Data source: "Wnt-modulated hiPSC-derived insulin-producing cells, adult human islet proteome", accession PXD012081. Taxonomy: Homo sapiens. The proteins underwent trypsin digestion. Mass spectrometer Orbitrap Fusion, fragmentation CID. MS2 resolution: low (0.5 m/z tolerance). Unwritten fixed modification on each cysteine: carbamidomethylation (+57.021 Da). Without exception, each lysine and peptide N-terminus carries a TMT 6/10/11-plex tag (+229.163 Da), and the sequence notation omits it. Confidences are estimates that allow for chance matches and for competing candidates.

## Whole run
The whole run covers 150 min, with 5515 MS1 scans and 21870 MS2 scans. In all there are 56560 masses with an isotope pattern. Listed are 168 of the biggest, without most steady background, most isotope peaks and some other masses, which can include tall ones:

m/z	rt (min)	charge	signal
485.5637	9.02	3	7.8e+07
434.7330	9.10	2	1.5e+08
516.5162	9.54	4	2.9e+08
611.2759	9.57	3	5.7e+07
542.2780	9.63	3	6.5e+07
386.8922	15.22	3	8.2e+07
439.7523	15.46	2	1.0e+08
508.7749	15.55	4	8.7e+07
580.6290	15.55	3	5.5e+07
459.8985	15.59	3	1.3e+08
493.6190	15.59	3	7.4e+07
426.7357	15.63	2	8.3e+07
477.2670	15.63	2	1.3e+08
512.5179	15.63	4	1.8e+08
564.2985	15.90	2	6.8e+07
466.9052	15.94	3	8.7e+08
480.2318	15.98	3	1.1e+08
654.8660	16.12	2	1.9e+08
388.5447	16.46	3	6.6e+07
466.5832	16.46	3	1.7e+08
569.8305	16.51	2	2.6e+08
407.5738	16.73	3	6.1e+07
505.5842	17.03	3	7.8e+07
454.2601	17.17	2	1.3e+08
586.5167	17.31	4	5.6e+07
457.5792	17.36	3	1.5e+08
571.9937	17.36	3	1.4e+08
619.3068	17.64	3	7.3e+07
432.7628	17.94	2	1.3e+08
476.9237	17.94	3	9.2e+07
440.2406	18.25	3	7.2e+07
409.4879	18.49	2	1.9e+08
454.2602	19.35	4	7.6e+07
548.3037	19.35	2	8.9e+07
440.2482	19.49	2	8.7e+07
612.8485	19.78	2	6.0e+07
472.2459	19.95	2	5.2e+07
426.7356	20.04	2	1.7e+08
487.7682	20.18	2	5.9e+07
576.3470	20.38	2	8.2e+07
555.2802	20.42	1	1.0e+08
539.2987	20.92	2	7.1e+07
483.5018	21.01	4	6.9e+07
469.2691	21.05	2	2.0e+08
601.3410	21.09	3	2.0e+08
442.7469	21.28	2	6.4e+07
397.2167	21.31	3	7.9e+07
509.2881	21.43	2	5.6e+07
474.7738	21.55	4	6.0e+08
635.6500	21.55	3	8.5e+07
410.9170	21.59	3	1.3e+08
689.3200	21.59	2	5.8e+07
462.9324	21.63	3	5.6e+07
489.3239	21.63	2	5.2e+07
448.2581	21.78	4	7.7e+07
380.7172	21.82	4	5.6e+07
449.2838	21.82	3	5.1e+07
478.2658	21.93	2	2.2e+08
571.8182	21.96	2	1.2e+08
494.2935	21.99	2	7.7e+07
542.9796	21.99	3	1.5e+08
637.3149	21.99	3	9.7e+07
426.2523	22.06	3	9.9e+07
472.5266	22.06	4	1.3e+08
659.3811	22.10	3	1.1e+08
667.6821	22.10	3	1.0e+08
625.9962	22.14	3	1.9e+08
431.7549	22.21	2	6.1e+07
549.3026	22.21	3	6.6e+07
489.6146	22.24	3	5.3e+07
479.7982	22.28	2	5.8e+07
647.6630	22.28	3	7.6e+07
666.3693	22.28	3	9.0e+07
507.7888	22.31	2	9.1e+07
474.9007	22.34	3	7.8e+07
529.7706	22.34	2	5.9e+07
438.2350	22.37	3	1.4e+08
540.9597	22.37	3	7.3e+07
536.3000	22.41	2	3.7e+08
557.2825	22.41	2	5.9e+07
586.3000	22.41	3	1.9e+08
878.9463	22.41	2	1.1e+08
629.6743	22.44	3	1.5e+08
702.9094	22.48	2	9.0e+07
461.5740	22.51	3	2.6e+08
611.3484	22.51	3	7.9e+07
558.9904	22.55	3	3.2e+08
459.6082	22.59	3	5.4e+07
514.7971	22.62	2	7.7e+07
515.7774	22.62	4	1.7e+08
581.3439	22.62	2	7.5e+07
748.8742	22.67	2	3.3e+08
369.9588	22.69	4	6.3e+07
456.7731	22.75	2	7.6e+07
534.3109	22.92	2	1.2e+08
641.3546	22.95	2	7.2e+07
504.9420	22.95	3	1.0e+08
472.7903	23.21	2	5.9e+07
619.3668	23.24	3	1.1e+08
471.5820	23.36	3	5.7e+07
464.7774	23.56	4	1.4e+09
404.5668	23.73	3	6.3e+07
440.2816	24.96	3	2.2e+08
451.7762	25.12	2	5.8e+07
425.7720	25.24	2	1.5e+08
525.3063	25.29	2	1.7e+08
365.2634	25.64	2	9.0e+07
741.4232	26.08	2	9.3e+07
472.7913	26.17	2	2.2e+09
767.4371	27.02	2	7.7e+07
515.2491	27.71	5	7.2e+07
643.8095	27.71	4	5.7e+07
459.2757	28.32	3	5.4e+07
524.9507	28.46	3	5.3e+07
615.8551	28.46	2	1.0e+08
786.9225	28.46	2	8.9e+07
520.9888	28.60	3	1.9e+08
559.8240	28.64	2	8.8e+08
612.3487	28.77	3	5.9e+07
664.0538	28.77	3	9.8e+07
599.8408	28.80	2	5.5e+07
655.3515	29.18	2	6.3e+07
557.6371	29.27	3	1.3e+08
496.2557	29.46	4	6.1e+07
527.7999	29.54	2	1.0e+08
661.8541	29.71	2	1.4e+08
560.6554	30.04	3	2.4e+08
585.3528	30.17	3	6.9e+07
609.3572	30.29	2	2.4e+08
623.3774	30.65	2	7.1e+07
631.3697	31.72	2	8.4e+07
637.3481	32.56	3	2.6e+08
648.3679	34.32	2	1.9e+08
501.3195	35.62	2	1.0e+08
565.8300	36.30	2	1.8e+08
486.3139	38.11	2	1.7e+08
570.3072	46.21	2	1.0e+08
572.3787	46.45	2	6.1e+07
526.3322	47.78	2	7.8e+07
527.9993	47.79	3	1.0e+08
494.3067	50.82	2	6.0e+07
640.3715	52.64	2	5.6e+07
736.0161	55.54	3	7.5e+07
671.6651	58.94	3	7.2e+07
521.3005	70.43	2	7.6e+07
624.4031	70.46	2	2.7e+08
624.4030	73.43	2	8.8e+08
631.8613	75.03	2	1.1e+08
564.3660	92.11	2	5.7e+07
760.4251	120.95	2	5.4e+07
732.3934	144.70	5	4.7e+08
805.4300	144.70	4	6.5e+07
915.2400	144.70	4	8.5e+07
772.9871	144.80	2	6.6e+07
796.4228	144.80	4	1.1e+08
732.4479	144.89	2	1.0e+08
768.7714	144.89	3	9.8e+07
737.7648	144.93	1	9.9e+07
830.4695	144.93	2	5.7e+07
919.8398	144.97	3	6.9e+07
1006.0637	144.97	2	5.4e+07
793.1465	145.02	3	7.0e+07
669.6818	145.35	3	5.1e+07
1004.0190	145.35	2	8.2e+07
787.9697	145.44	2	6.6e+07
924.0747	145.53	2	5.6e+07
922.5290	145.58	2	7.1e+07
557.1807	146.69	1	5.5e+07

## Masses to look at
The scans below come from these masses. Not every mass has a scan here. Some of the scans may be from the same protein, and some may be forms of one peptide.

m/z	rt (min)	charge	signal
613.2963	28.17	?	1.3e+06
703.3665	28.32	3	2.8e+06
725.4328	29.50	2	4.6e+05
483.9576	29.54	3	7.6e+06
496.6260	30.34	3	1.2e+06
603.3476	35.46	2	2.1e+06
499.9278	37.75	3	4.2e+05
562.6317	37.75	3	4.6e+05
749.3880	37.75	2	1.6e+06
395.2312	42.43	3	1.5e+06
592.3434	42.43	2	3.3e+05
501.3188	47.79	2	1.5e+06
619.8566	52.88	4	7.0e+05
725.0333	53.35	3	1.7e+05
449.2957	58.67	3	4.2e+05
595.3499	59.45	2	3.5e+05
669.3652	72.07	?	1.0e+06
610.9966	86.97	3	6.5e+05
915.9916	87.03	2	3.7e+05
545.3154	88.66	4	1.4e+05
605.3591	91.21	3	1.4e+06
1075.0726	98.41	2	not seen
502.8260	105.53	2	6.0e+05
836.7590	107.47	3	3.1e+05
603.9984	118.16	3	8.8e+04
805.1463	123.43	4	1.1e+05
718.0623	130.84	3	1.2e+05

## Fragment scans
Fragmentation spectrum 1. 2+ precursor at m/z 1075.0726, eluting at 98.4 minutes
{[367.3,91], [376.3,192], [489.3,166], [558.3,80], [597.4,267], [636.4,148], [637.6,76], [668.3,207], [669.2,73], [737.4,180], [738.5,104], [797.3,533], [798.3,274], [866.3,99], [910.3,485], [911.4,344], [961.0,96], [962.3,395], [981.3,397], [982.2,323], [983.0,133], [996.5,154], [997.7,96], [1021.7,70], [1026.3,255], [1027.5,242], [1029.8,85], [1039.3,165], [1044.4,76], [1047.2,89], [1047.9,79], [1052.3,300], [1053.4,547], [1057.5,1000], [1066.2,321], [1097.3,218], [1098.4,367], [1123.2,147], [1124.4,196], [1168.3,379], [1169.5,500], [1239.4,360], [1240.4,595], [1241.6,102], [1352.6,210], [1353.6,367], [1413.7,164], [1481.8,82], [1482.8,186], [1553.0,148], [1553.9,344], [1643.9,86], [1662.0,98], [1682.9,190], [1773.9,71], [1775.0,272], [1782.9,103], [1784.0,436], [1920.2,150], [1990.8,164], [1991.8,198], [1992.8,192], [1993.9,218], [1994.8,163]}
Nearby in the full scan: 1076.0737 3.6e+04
Peaks accounted for:
737.4,y_4
866.3,y_5 +E
1026.3,y_6 +C
1097.3,y_7 +A
1168.3,y_8 +A
1239.4,y_9 +A
1352.6,y_10 +I
797.3,b_5
910.3,b_6 +I
981.3,b_7 +A
1052.3,b_8 +A
1123.2,b_9 +A
1066.2,prec-H2O++
738.5,y_4 isotope
798.3,b_5 isotope
911.4,b_6 isotope
Peptide call: HTEAEIAAACETFLK
Posterior probability: 99%

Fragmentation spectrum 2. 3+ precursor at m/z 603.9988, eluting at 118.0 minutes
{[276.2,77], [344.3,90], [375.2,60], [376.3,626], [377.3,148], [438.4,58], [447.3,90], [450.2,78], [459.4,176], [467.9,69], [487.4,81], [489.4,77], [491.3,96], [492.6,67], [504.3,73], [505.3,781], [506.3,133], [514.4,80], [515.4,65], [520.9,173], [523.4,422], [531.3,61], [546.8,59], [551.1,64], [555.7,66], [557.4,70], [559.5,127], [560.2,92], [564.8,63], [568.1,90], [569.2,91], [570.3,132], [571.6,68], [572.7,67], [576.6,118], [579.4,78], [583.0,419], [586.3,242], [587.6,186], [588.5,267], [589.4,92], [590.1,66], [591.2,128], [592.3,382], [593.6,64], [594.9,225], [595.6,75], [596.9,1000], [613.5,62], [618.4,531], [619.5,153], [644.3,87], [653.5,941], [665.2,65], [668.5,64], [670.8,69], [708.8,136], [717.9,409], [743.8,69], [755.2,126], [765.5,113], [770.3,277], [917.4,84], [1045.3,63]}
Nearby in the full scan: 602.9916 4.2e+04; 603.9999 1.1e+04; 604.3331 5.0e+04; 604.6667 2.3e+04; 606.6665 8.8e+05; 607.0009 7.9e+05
Peaks accounted for:
376.3,y_1 +K
505.3,y_2 +E
618.4,y_3 +L
765.5,y_4 +F
447.3,y_5++ +Q
520.9,y_6++ +M[Oxidation]
344.3,b_1 +N
770.3,b_5
917.4,b_6 +M[Oxidation]
459.4,b_6++
523.4,b_7++ +Q
596.9,b_8++ +F
653.5,b_9++ +L
717.9,b_10++ +E
450.2,b_6-H2O++
514.4,b_7-H2O++
644.3,b_9-H2O++
708.8,b_10-H2O++
570.3,b_3 or y_7++
377.3,y_1 isotope
506.3,y_2 isotope
619.5,y_3 isotope
Peptide call: NPETVM[Oxidation]QFLEK
Posterior probability: 99%

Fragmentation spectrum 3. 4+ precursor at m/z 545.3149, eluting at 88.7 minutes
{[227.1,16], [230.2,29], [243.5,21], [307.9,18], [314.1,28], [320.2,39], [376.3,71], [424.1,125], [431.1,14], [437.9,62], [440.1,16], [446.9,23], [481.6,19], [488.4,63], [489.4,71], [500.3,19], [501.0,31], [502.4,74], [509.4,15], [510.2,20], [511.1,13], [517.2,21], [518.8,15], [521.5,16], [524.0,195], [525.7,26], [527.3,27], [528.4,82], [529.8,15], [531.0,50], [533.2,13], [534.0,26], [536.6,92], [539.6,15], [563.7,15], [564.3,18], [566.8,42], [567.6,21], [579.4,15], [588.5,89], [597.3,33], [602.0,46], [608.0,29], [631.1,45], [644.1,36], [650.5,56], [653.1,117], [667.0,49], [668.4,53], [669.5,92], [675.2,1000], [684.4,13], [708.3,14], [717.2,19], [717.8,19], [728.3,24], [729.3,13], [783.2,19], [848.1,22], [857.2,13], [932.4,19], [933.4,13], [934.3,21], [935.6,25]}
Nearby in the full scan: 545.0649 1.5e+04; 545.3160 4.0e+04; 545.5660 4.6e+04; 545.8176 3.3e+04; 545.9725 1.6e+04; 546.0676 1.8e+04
Peaks accounted for:
376.3,y_1 +K
489.4,y_2 +L
424.1,y_3++ +K
488.4,y_4++ +E
524.0,y_5++ +A
588.5,y_6++ +E
653.1,y_7++ +E
437.9,b_5++
502.4,b_6++ +E
566.8,b_7++ +E
667.0,b_9++ +AE
597.3,b_3-NH3
Peptide call: VREMEEEAEKLK
Posterior probability: 99%

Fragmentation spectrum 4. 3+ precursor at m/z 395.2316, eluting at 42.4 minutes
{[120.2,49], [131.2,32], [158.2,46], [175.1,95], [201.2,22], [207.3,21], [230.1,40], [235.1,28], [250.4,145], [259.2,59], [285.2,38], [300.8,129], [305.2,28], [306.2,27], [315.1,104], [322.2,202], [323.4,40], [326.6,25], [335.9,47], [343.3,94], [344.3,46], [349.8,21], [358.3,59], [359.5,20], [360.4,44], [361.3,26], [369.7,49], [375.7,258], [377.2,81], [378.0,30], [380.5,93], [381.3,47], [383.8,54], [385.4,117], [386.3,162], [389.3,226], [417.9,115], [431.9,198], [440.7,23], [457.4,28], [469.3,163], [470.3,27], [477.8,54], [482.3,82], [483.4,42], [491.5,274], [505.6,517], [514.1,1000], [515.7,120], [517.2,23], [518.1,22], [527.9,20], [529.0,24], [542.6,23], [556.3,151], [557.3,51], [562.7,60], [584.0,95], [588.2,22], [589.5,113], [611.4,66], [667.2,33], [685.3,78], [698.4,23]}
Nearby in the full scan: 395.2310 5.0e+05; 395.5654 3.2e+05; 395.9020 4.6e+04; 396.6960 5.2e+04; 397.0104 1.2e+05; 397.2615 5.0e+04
Peaks accounted for:
175.1,y_1 +R
322.2,y_2 +F
469.3,y_3 +F
556.3,y_4 +S
685.3,y_5 +E
250.4,b_2++ +IR
358.3,b_4++ +ES
431.9,b_5++ +F
505.6,b_6++ +F
482.3,b_2-NH3
611.4,b_3-NH3
343.3,b_1 or y_5++
389.3,prec-H2O+++
470.3,y_3 isotope
557.3,y_4 isotope
Peptide call: IRESFFR
Posterior probability: 99%

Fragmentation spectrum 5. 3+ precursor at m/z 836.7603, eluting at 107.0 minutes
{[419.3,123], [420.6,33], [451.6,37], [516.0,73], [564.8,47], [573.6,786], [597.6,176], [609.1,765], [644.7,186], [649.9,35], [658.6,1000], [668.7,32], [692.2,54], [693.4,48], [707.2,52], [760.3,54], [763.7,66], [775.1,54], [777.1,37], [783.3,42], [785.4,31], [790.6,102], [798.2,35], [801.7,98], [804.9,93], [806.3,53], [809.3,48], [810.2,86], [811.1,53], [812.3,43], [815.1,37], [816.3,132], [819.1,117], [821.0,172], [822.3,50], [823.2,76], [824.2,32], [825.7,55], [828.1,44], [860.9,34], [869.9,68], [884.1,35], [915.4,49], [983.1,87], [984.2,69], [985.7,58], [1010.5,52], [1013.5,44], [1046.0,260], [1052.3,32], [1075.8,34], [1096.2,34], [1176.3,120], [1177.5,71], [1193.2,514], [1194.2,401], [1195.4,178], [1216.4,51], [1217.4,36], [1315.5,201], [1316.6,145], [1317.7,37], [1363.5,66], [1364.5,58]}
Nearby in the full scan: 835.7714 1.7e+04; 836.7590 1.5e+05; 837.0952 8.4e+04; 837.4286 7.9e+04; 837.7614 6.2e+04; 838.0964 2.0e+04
Peaks accounted for:
419.3,y_3 +FPR
692.2,y_6 +SAD
823.2,y_7 +M
983.1,y_8 +C
1096.2,y_9 +L
1193.2,y_10 +P
597.6,y_10++
1363.5,y_12 +AV
573.6,b_6++
1216.4,b_7 +A
609.1,b_7++
1315.5,b_8 +V
658.6,b_8++
1046.0,b_15++
1176.3,y_10-NH3
1013.5,b_5-NH3
824.2,y_7 isotope
984.2,y_8 isotope
1194.2,y_10 isotope
1217.4,b_7 isotope
1316.6,b_8 isotope
1364.5,y_12 isotope
Peptide call: EKANEDAVPLCMSADFPR
Posterior probability: 99%

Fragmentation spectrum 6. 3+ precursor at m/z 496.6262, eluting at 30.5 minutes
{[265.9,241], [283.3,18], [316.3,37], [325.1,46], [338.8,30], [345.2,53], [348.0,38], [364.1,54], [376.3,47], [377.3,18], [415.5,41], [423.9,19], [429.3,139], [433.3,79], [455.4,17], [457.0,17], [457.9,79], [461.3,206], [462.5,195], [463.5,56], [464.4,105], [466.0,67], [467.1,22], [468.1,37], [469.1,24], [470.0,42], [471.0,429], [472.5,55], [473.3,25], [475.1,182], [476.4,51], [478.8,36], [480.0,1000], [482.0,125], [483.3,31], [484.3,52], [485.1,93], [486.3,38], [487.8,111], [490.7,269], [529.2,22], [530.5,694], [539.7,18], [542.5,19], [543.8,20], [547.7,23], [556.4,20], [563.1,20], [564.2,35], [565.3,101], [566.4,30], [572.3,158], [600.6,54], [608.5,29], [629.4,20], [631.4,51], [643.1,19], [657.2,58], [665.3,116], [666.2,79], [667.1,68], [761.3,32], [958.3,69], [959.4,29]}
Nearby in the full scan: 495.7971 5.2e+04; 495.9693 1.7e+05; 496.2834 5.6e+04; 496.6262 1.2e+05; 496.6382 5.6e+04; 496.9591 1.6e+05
Peaks accounted for: no assignments
Peptide call: no peptide assigned

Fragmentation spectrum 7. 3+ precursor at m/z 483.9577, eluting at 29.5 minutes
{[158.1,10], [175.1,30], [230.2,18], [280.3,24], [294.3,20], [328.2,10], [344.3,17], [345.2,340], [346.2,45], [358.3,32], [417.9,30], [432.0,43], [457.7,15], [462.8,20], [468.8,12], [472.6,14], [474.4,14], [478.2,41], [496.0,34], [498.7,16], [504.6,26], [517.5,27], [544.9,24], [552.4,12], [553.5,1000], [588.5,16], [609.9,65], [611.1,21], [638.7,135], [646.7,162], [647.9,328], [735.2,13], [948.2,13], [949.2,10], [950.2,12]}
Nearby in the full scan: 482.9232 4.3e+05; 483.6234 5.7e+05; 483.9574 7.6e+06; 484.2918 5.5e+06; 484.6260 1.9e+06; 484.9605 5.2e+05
Peaks accounted for:
175.1,y_1 +R
345.2,y_3 +LG
294.3,b_1++ +K
358.3,b_2++ +Q
496.0,b_4++ +FQ
553.5,b_5++ +D
609.9,b_6++ +L
638.7,b_7++ +G
478.2,prec-H2O+++
Peptide call: KQFQDLGR
Posterior probability: 99%

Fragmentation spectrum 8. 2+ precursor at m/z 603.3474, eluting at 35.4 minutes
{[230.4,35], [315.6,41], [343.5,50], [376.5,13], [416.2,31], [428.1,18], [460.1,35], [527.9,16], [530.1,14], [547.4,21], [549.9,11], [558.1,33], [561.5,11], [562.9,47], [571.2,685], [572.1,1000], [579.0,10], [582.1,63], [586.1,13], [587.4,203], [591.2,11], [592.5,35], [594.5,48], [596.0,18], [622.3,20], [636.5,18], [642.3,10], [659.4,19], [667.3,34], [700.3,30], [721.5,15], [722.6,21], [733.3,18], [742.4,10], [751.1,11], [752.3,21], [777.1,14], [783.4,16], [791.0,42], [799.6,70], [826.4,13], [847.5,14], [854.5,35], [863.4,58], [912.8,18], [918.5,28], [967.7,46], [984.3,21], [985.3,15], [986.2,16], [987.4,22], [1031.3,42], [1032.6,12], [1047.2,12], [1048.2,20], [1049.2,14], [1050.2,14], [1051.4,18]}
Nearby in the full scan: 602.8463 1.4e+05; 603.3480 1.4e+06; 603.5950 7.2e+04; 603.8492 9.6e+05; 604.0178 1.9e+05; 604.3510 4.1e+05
Peaks accounted for:
572.1,y_5
863.4,y_8 +GM[Oxidation]S
343.5,b_1 +I
547.4,b_3 +GM[Oxidation]
918.5,b_7
594.5,prec-H2O++
Peptide call: IGM[Oxidation]SVNAIR
Posterior probability: 99%

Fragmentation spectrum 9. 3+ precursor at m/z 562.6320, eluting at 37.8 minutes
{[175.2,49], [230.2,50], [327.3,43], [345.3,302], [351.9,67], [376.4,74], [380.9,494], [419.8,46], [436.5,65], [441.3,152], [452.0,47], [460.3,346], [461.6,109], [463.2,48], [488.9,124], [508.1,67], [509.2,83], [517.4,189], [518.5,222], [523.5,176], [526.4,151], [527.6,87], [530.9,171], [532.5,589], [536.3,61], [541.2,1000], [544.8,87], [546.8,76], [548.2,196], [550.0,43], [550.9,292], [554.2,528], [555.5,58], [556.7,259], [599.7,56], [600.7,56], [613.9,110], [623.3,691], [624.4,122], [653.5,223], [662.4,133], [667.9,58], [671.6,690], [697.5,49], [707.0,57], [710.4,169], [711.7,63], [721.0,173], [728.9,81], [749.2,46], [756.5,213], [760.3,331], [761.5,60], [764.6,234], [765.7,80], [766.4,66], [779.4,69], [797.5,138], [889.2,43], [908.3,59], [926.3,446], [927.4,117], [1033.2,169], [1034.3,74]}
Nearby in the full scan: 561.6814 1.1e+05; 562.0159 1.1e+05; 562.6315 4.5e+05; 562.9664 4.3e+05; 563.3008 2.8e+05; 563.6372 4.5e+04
Peaks accounted for:
175.2,y_1 +R
345.3,y_3 +VA
460.3,y_4 +D
623.3,y_5 +Y
760.3,y_6 +H
380.9,y_6++
488.9,y_8++ +SE
517.4,y_9++ +G
441.3,b_2 +PN
554.2,b_3 +I
653.5,b_4 +V
710.4,b_5 +G
797.5,b_6 +S
926.3,b_7 +E
532.5,b_8++ +H
613.9,b_9++ +Y
671.6,b_10++ +D
721.0,b_11++ +V
756.5,b_12++ +A
536.3,b_3-H2O
779.4,b_6-H2O
523.5,b_8-H2O++
662.4,b_10-H2O++
526.4,a_3
556.7,prec-H2O+++
624.4,y_5 isotope
761.5,y_6 isotope
927.4,b_7 isotope
Peptide call: PNIVGSEHYDVAR
Posterior probability: 99%

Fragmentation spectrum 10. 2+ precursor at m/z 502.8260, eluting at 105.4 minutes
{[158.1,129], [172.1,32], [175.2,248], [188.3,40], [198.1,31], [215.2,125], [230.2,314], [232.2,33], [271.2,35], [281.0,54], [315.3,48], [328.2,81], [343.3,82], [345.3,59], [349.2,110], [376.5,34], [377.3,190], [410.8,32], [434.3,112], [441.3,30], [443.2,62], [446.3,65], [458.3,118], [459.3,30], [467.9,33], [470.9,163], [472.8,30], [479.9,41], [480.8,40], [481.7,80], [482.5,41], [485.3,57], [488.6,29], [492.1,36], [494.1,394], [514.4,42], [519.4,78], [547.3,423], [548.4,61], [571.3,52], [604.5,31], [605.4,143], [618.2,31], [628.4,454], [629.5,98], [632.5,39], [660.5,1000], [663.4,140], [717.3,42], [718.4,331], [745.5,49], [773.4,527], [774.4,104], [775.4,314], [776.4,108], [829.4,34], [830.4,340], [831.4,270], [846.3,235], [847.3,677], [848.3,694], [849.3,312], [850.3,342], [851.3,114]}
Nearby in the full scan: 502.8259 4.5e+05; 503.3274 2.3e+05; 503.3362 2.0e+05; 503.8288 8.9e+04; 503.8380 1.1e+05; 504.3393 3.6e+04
Peaks accounted for:
175.2,y_1 +R
232.2,y_2 +G
345.3,y_3 +I
458.3,y_4 +L
571.3,y_5 +I
628.4,y_6 +G
377.3,b_1 +F
434.3,b_2 +G
547.3,b_3 +I
660.5,b_4 +L
773.4,b_5 +I
830.4,b_6 +G
158.1,y_1-NH3
215.2,y_2-NH3
328.2,y_3-NH3
441.3,y_4-NH3
349.2,a_1
519.4,a_3
632.5,a_4
745.5,a_5
494.1,prec-H2O++
459.3,y_4 isotope
548.4,b_3 isotope
629.5,y_6 isotope
774.4,b_5 isotope
Peptide call: FGILIGR
Posterior probability: 99%

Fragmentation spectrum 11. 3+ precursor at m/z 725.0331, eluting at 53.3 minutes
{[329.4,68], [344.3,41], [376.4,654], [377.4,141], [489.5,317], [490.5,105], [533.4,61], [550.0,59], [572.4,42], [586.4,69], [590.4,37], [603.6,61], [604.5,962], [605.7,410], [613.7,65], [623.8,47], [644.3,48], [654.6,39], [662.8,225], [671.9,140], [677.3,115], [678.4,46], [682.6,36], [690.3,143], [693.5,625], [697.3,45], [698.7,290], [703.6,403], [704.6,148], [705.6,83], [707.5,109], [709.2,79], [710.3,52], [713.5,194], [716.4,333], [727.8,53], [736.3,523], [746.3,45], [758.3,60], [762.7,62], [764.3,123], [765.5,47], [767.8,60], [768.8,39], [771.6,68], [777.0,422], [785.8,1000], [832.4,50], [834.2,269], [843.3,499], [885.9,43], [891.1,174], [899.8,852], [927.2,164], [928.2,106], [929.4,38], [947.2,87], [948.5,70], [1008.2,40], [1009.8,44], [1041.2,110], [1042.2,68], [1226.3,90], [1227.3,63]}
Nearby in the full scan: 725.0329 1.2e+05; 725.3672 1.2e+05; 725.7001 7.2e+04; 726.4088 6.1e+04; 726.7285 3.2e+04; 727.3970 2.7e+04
Peaks accounted for:
376.4,y_1 +K
489.5,y_2 +I
604.5,y_3 +D
703.6,y_4 +V
832.4,y_5 +E
623.8,y_9++
329.4,b_1 +V
533.4,b_3 +GM[Oxidation]
590.4,b_4 +G
677.3,b_5 +S
764.3,b_6 +S
550.0,b_9++ +YNG
736.3,b_12++ +QDE
785.8,b_13++ +V
843.3,b_14++ +D
899.8,b_15++ +I
586.4,y_3-H2O
572.4,b_4-H2O
834.2,b_14-H2O++
377.4,y_1 isotope
490.5,y_2 isotope
605.7,y_3 isotope
678.4,b_5 isotope
704.6,y_4 isotope
Peptide call: VGM[Oxidation]GSSYNGQDEVDIK
Posterior probability: 99%

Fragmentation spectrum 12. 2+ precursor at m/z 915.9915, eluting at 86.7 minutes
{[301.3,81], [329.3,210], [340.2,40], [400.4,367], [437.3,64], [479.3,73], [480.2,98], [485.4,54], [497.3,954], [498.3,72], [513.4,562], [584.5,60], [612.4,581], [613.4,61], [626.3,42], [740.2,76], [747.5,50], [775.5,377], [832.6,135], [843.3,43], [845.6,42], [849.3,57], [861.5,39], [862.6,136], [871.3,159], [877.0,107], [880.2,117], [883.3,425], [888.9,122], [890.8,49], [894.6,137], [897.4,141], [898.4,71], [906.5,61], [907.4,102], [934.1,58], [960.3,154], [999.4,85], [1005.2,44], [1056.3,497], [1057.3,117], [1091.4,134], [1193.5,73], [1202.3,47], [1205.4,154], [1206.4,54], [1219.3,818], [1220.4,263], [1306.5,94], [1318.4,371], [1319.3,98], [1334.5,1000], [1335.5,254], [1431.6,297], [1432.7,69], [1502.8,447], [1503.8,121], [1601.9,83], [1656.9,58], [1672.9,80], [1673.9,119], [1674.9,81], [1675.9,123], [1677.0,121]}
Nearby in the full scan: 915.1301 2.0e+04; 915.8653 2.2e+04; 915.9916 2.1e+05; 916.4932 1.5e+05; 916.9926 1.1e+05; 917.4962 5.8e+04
Peaks accounted for:
497.3,y_5
626.3,y_6 +E
740.2,y_7 +N
871.3,y_8 +M
999.4,y_9 +Q
1056.3,y_10 +G
1219.3,y_11 +Y
1318.4,y_12 +V
1502.8,y_14 +AL
329.3,b_1 +V
513.4,b_3 +AL
612.4,b_4 +V
775.5,b_5 +Y
832.6,b_6 +G
960.3,b_7 +Q
1091.4,b_8 +M
1205.4,b_9 +N
1334.5,b_10 +E
1656.9,b_14
479.3,y_5-H2O
480.2,y_5-NH3
301.3,a_1
485.4,a_3
584.5,a_4
747.5,a_5
400.4,b_2 or y_4
1431.6,y_13 or b_11
498.3,y_5 isotope
613.4,b_4 isotope
1057.3,y_10 isotope
1206.4,b_9 isotope
1220.4,y_11 isotope
1319.3,y_12 isotope
1335.5,b_10 isotope
1503.8,y_14 isotope
Peptide call: VALVYGQMNEPPGAR
Posterior probability: 99%

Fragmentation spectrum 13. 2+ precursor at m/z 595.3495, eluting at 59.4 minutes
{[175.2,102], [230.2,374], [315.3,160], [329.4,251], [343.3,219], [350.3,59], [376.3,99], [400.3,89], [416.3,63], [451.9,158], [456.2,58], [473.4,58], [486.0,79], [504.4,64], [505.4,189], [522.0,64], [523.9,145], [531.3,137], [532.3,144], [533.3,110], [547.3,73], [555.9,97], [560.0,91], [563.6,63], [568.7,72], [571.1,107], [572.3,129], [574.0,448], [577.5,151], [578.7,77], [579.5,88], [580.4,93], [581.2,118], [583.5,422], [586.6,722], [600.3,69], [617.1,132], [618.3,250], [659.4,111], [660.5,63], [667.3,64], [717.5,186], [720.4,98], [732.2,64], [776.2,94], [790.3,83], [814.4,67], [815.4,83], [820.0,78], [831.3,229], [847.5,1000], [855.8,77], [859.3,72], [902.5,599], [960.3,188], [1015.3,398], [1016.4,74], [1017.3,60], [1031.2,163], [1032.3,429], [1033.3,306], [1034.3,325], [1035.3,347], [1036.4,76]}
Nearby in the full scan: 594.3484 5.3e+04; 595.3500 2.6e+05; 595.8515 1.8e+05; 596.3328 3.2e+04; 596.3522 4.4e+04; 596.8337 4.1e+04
Against scan 8, the neutral mass is about 16.00 Da lighter. Recurring here: scan 8's b_1 and y_5. Shifted by that mass: scan 8's b_3 to 531.3, b_7 to 902.5, y_8 to 847.5.
Peaks accounted for:
175.2,y_1 +R
473.4,y_4 +NAI
572.3,y_5 +V
659.4,y_6 +S
790.3,y_7 +M
847.5,y_8 +G
343.3,b_1 +I
400.3,b_2 +G
531.3,b_3 +M
618.3,b_4 +S
717.5,b_5 +V
831.3,b_6 +N
902.5,b_7 +A
1015.3,b_8 +I
456.2,y_4-NH3
600.3,b_4-H2O
814.4,b_6-NH3
315.3,a_1
586.6,prec-H2O++
660.5,y_6 isotope
1016.4,b_8 isotope
Peptide call: IGMSVNAIR
Posterior probability: 99%

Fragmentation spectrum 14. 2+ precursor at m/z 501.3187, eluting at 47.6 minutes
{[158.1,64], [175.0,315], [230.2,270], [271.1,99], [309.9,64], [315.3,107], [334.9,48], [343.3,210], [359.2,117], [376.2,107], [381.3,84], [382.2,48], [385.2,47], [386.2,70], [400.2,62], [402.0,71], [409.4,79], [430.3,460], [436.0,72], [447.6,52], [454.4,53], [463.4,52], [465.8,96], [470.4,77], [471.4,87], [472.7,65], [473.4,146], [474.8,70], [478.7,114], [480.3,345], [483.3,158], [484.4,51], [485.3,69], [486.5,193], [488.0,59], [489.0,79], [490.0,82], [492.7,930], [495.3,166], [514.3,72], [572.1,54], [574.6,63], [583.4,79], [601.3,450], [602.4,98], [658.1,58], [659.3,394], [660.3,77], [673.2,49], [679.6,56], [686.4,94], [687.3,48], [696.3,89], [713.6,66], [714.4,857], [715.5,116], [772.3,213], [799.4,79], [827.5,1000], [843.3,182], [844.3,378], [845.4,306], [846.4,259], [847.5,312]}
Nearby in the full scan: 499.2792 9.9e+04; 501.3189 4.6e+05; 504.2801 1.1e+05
Peaks accounted for:
175.0,y_1 +R
659.3,y_6
343.3,b_1 +L
400.2,b_2 +G
514.3,b_3 +N
601.3,b_4 +S
714.4,b_5 +L
827.5,b_6 +L
158.1,y_1-NH3
271.1,y_2-NH3
583.4,b_4-H2O
696.3,b_5-H2O
315.3,a_1
686.4,a_5
492.7,prec-H2O++
660.3,y_6 isotope
715.5,b_5 isotope
Peptide call: LGNSLLR
Posterior probability: 75%
Close rivals: something unlisted - 25%

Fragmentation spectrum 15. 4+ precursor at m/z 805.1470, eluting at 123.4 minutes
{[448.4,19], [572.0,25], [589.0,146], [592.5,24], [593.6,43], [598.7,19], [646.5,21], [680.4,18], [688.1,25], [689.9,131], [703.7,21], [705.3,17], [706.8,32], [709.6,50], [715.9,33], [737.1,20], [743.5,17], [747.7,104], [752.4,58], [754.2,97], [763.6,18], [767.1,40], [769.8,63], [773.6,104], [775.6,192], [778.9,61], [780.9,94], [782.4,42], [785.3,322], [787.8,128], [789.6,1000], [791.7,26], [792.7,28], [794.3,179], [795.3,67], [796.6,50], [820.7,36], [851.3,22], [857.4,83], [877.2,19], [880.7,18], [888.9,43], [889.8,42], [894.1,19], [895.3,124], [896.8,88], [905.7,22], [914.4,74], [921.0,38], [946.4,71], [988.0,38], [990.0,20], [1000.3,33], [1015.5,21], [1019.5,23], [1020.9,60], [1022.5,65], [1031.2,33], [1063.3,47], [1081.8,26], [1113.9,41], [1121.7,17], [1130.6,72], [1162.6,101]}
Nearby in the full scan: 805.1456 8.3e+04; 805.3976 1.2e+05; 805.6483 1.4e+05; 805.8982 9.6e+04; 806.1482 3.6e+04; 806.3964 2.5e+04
Peaks accounted for:
689.9,y_10++
888.9,y_13++ +HM[Oxidation]D
1019.5,y_15++ +FN
592.5,b_3 +FTN
794.3,b_5 +SD
895.3,b_6 +T
789.6,b_12++
921.0,b_14++ +M[Oxidation]D
780.9,b_12-H2O++
795.3,b_5 isotope
Peptide call: FTNSDTPTSFNHM[Oxidation]DSDKLSGLWSR
Posterior probability: 99%

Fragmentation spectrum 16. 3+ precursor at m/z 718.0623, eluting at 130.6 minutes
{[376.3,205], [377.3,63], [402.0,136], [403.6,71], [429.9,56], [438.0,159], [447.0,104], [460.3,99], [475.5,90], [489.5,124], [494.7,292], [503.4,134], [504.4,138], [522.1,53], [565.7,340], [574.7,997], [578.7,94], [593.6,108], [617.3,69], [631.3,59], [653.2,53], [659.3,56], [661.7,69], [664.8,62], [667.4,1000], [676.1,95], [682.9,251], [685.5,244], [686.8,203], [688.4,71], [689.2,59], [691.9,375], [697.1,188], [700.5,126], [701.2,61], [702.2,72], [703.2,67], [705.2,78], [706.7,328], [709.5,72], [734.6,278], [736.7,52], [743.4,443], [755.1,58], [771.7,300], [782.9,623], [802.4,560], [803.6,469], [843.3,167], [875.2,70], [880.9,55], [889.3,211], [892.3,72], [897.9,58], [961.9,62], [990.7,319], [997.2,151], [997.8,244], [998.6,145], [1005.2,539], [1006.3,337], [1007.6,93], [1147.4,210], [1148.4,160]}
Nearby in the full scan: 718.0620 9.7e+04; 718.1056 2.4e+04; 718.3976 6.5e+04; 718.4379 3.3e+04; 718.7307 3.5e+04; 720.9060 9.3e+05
Peaks accounted for:
376.3,y_1 +K
705.2,y_4 +TDI
802.4,y_5 +P
1147.4,y_8 +PTF
574.7,y_8++
897.9,y_14++
892.3,b_6
1005.2,b_7 +L
503.4,b_7++
676.1,b_10++ +PTF
875.2,b_6-NH3
377.3,y_1 isotope
1006.3,b_7 isotope
1148.4,y_8 isotope
Peptide call: QSM[Oxidation]VNSLPTFPTDIK
Posterior probability: 99%

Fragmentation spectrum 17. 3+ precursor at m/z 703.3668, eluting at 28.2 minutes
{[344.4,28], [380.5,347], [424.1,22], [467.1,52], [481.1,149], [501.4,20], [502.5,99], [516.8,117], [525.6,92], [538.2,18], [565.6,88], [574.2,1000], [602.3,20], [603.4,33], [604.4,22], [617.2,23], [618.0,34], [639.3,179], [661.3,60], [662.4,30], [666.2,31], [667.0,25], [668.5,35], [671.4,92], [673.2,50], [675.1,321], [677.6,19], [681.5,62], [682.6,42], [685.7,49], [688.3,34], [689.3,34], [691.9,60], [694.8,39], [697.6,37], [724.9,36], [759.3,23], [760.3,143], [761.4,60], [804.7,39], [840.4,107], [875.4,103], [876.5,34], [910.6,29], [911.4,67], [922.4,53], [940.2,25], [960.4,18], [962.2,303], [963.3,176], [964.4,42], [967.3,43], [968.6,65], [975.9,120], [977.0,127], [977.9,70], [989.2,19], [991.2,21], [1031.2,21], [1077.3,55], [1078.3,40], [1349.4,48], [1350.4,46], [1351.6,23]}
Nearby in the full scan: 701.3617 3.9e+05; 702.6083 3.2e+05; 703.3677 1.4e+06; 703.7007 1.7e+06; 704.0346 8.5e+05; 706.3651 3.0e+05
Peaks accounted for:
661.3,y_6
760.3,y_7 +V
962.2,y_9 +SD
1349.4,y_13
759.3,b_3 +KGD
380.5,b_3++
960.4,b_5 +SN
481.1,b_5++
516.8,b_6++ +A
617.2,b_8++ +N[Deamidated]S
840.4,b_12++
675.1,b_9++ or y_13++
875.4,y_8 or b_13++
662.4,y_6 isotope
963.3,y_9 isotope
1350.4,y_13 isotope
Peptide call: KGDSNAN[Deamidated]SDVCAAALR
Posterior probability: 85%
Close rivals: KGDSN[Deamidated]ANSDVCAAALR - 10%
Same sequence; the site is what is uncertain.

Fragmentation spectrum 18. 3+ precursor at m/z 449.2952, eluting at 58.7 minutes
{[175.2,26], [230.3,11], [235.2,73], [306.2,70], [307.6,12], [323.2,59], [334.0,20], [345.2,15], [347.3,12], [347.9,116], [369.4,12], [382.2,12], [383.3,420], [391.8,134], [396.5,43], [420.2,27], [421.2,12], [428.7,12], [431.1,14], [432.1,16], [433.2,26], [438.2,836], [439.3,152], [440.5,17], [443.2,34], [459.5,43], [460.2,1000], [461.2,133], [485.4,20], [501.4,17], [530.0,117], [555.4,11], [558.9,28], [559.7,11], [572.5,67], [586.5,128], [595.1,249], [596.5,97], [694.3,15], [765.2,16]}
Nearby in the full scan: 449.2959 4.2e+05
Peaks accounted for:
175.2,y_1 +R
396.5,b_3++ +FGK
530.0,b_6++ +PLG
586.5,b_7++ +I
Peptide call: FGKPLGIR
Posterior probability: 65%
Close rivals: something unlisted - 35%

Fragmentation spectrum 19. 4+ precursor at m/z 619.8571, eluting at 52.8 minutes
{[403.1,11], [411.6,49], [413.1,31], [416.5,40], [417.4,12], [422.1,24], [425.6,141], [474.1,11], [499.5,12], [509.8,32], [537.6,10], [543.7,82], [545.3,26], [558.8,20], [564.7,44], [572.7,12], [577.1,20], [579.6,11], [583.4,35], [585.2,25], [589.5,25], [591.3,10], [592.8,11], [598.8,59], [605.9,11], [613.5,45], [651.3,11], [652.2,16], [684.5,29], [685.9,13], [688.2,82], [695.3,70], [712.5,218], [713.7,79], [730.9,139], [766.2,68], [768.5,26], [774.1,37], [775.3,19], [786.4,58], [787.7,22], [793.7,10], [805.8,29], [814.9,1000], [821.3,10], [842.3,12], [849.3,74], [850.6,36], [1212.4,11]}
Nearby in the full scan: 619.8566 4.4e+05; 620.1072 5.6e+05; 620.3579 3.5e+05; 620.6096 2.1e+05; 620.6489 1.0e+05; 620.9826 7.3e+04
Peaks accounted for:
786.4,y_7
766.2,y_13++
814.9,y_14++ +P
543.7,y_14+++
613.5,b_4
712.5,b_5 +V
849.3,b_6 +H
425.6,b_6++
684.5,a_5
713.7,b_5 isotope
Peptide call: GVLNVHPAASASKPSADQIR
Posterior probability: 99%

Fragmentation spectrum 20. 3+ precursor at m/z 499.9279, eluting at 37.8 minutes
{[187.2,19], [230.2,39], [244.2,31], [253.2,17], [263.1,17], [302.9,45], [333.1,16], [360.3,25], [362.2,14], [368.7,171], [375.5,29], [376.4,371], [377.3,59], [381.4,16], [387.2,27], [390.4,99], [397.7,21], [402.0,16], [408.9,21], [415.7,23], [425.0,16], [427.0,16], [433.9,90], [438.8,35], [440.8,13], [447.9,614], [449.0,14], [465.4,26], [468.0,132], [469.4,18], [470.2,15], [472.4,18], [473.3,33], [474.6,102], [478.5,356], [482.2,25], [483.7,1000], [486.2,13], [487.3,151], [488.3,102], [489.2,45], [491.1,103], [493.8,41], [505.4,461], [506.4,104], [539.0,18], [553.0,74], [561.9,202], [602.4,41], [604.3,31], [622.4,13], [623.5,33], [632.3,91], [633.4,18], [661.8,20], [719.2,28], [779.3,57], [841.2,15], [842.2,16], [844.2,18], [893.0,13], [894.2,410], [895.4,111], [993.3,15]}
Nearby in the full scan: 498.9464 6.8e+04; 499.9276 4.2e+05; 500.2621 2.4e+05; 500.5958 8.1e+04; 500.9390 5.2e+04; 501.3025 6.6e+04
Peaks accounted for:
376.4,y_1 +K
505.4,y_2 +E
302.9,y_3++ +V
719.2,y_4 +D
360.3,y_4++
433.9,y_5++ +M[Oxidation]
632.3,b_3 +CLE
779.3,b_4 +M[Oxidation]
894.2,b_5 +D
447.9,b_5++
561.9,b_7++ +VE
487.3,y_2-H2O
438.8,b_5-H2O++
553.0,b_7-H2O++
390.4,b_4++ or b_1
377.3,y_1 isotope
506.4,y_2 isotope
633.4,b_3 isotope
895.4,b_5 isotope
Peptide call: CLEM[Oxidation]DVEK
Posterior probability: 99%

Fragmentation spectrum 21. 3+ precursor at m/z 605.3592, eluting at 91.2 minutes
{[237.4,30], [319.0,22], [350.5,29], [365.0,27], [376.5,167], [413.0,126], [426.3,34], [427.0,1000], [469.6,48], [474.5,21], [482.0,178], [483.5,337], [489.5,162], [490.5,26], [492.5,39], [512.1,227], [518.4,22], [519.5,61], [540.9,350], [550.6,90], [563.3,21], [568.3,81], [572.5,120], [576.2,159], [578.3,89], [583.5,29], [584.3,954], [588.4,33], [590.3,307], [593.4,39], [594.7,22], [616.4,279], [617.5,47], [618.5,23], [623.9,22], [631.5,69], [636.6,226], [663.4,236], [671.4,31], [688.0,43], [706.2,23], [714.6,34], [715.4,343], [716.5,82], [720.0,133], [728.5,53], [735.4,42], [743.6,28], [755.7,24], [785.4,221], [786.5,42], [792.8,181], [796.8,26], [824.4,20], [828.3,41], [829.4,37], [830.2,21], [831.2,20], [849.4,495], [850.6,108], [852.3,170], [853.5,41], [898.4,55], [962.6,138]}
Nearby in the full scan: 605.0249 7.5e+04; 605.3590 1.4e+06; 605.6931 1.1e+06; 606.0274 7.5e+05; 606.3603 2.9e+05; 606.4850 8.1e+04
Peaks accounted for:
376.5,y_1 +K
489.5,y_2 +L
636.6,y_3 +M[Oxidation]
735.4,y_4 +V
849.4,y_6 +GG
962.6,y_7 +I
482.0,y_7++
550.6,y_8++ +H
743.6,y_12++
616.4,b_4
715.4,b_5 +V
427.0,b_6++ +H
483.5,b_7++ +I
512.1,b_8++ +G
590.3,b_10++ +GV
663.4,b_11++ +M[Oxidation]
720.0,b_12++ +L
490.5,y_2 isotope
617.5,b_4 isotope
716.5,b_5 isotope
Peptide call: VTGEVHIGGVM[Oxidation]LK
Posterior probability: 99%

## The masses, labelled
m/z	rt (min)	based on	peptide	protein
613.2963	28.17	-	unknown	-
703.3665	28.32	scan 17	KGDSNAN[Deamidated]SDVCAAALR (site uncertain)	PELP1
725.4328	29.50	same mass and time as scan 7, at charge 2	KQFQDLGR	DDX23
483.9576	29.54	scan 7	KQFQDLGR	DDX23
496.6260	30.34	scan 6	unknown	-
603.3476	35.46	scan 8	IGM[Oxidation]SVNAIR	TCEA1
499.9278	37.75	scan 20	CLEM[Oxidation]DVEK	PAK1 (or a close relative)
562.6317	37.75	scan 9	PNIVGSEHYDVAR	ATP5F1B
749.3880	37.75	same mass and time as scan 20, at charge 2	CLEM[Oxidation]DVEK	PAK1 (or a close relative)
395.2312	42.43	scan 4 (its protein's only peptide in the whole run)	IRESFFR	UQCRQ (rests on one peptide)
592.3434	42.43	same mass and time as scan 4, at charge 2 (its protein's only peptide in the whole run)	IRESFFR	UQCRQ (rests on one peptide)
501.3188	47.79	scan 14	LGNSLLR (uncertain)	-
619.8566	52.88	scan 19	GVLNVHPAASASKPSADQIR	PHF3
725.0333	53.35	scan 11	VGM[Oxidation]GSSYNGQDEVDIK	FTO
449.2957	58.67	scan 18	FGKPLGIR (uncertain)	DDX23, if the peptide is right
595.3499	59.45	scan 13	IGMSVNAIR	TCEA1
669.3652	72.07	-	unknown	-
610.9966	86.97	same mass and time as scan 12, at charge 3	VALVYGQMNEPPGAR	ATP5F1B
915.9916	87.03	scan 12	VALVYGQMNEPPGAR	ATP5F1B
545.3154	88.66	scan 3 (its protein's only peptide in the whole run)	VREMEEEAEKLK	PABPN1 (or a close relative) (rests on one peptide)
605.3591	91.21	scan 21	VTGEVHIGGVM[Oxidation]LK	FERMT2
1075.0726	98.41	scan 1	HTEAEIAAACETFLK	FTO
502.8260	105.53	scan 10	FGILIGR	PELP1
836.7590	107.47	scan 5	EKANEDAVPLCMSADFPR	FTO
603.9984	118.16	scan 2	NPETVM[Oxidation]QFLEK	MIPEP
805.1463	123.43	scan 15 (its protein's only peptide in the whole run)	FTNSDTPTSFNHM[Oxidation]DSDKLSGLWSR	TOR1AIP2 (rests on one peptide)
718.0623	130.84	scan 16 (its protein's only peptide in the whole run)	QSM[Oxidation]VNSLPTFPTDIK	CREBBP (rests on one peptide)

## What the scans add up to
- Scans 1, 5 and 11: 3 peptides of Alpha-ketoglutarate-dependent dioxygenase FTO (FTO, Q9C0B1). These scans cover residues 127-141 and 161-194 of its 505 residues.
- Scans 9 and 12: 2 peptides of ATP synthase F(1) complex subunit beta, mitochondrial (ATP5F1B, P06576). These scans cover residues 265-279 and 410-422 of its 529 residues.
- Scans 10 and 17: 2 peptides of Proline-, glutamic acid- and leucine-rich protein 1 (PELP1, Q8IZL8). These scans cover residues 394-400 and 512-527 of its 1130 residues.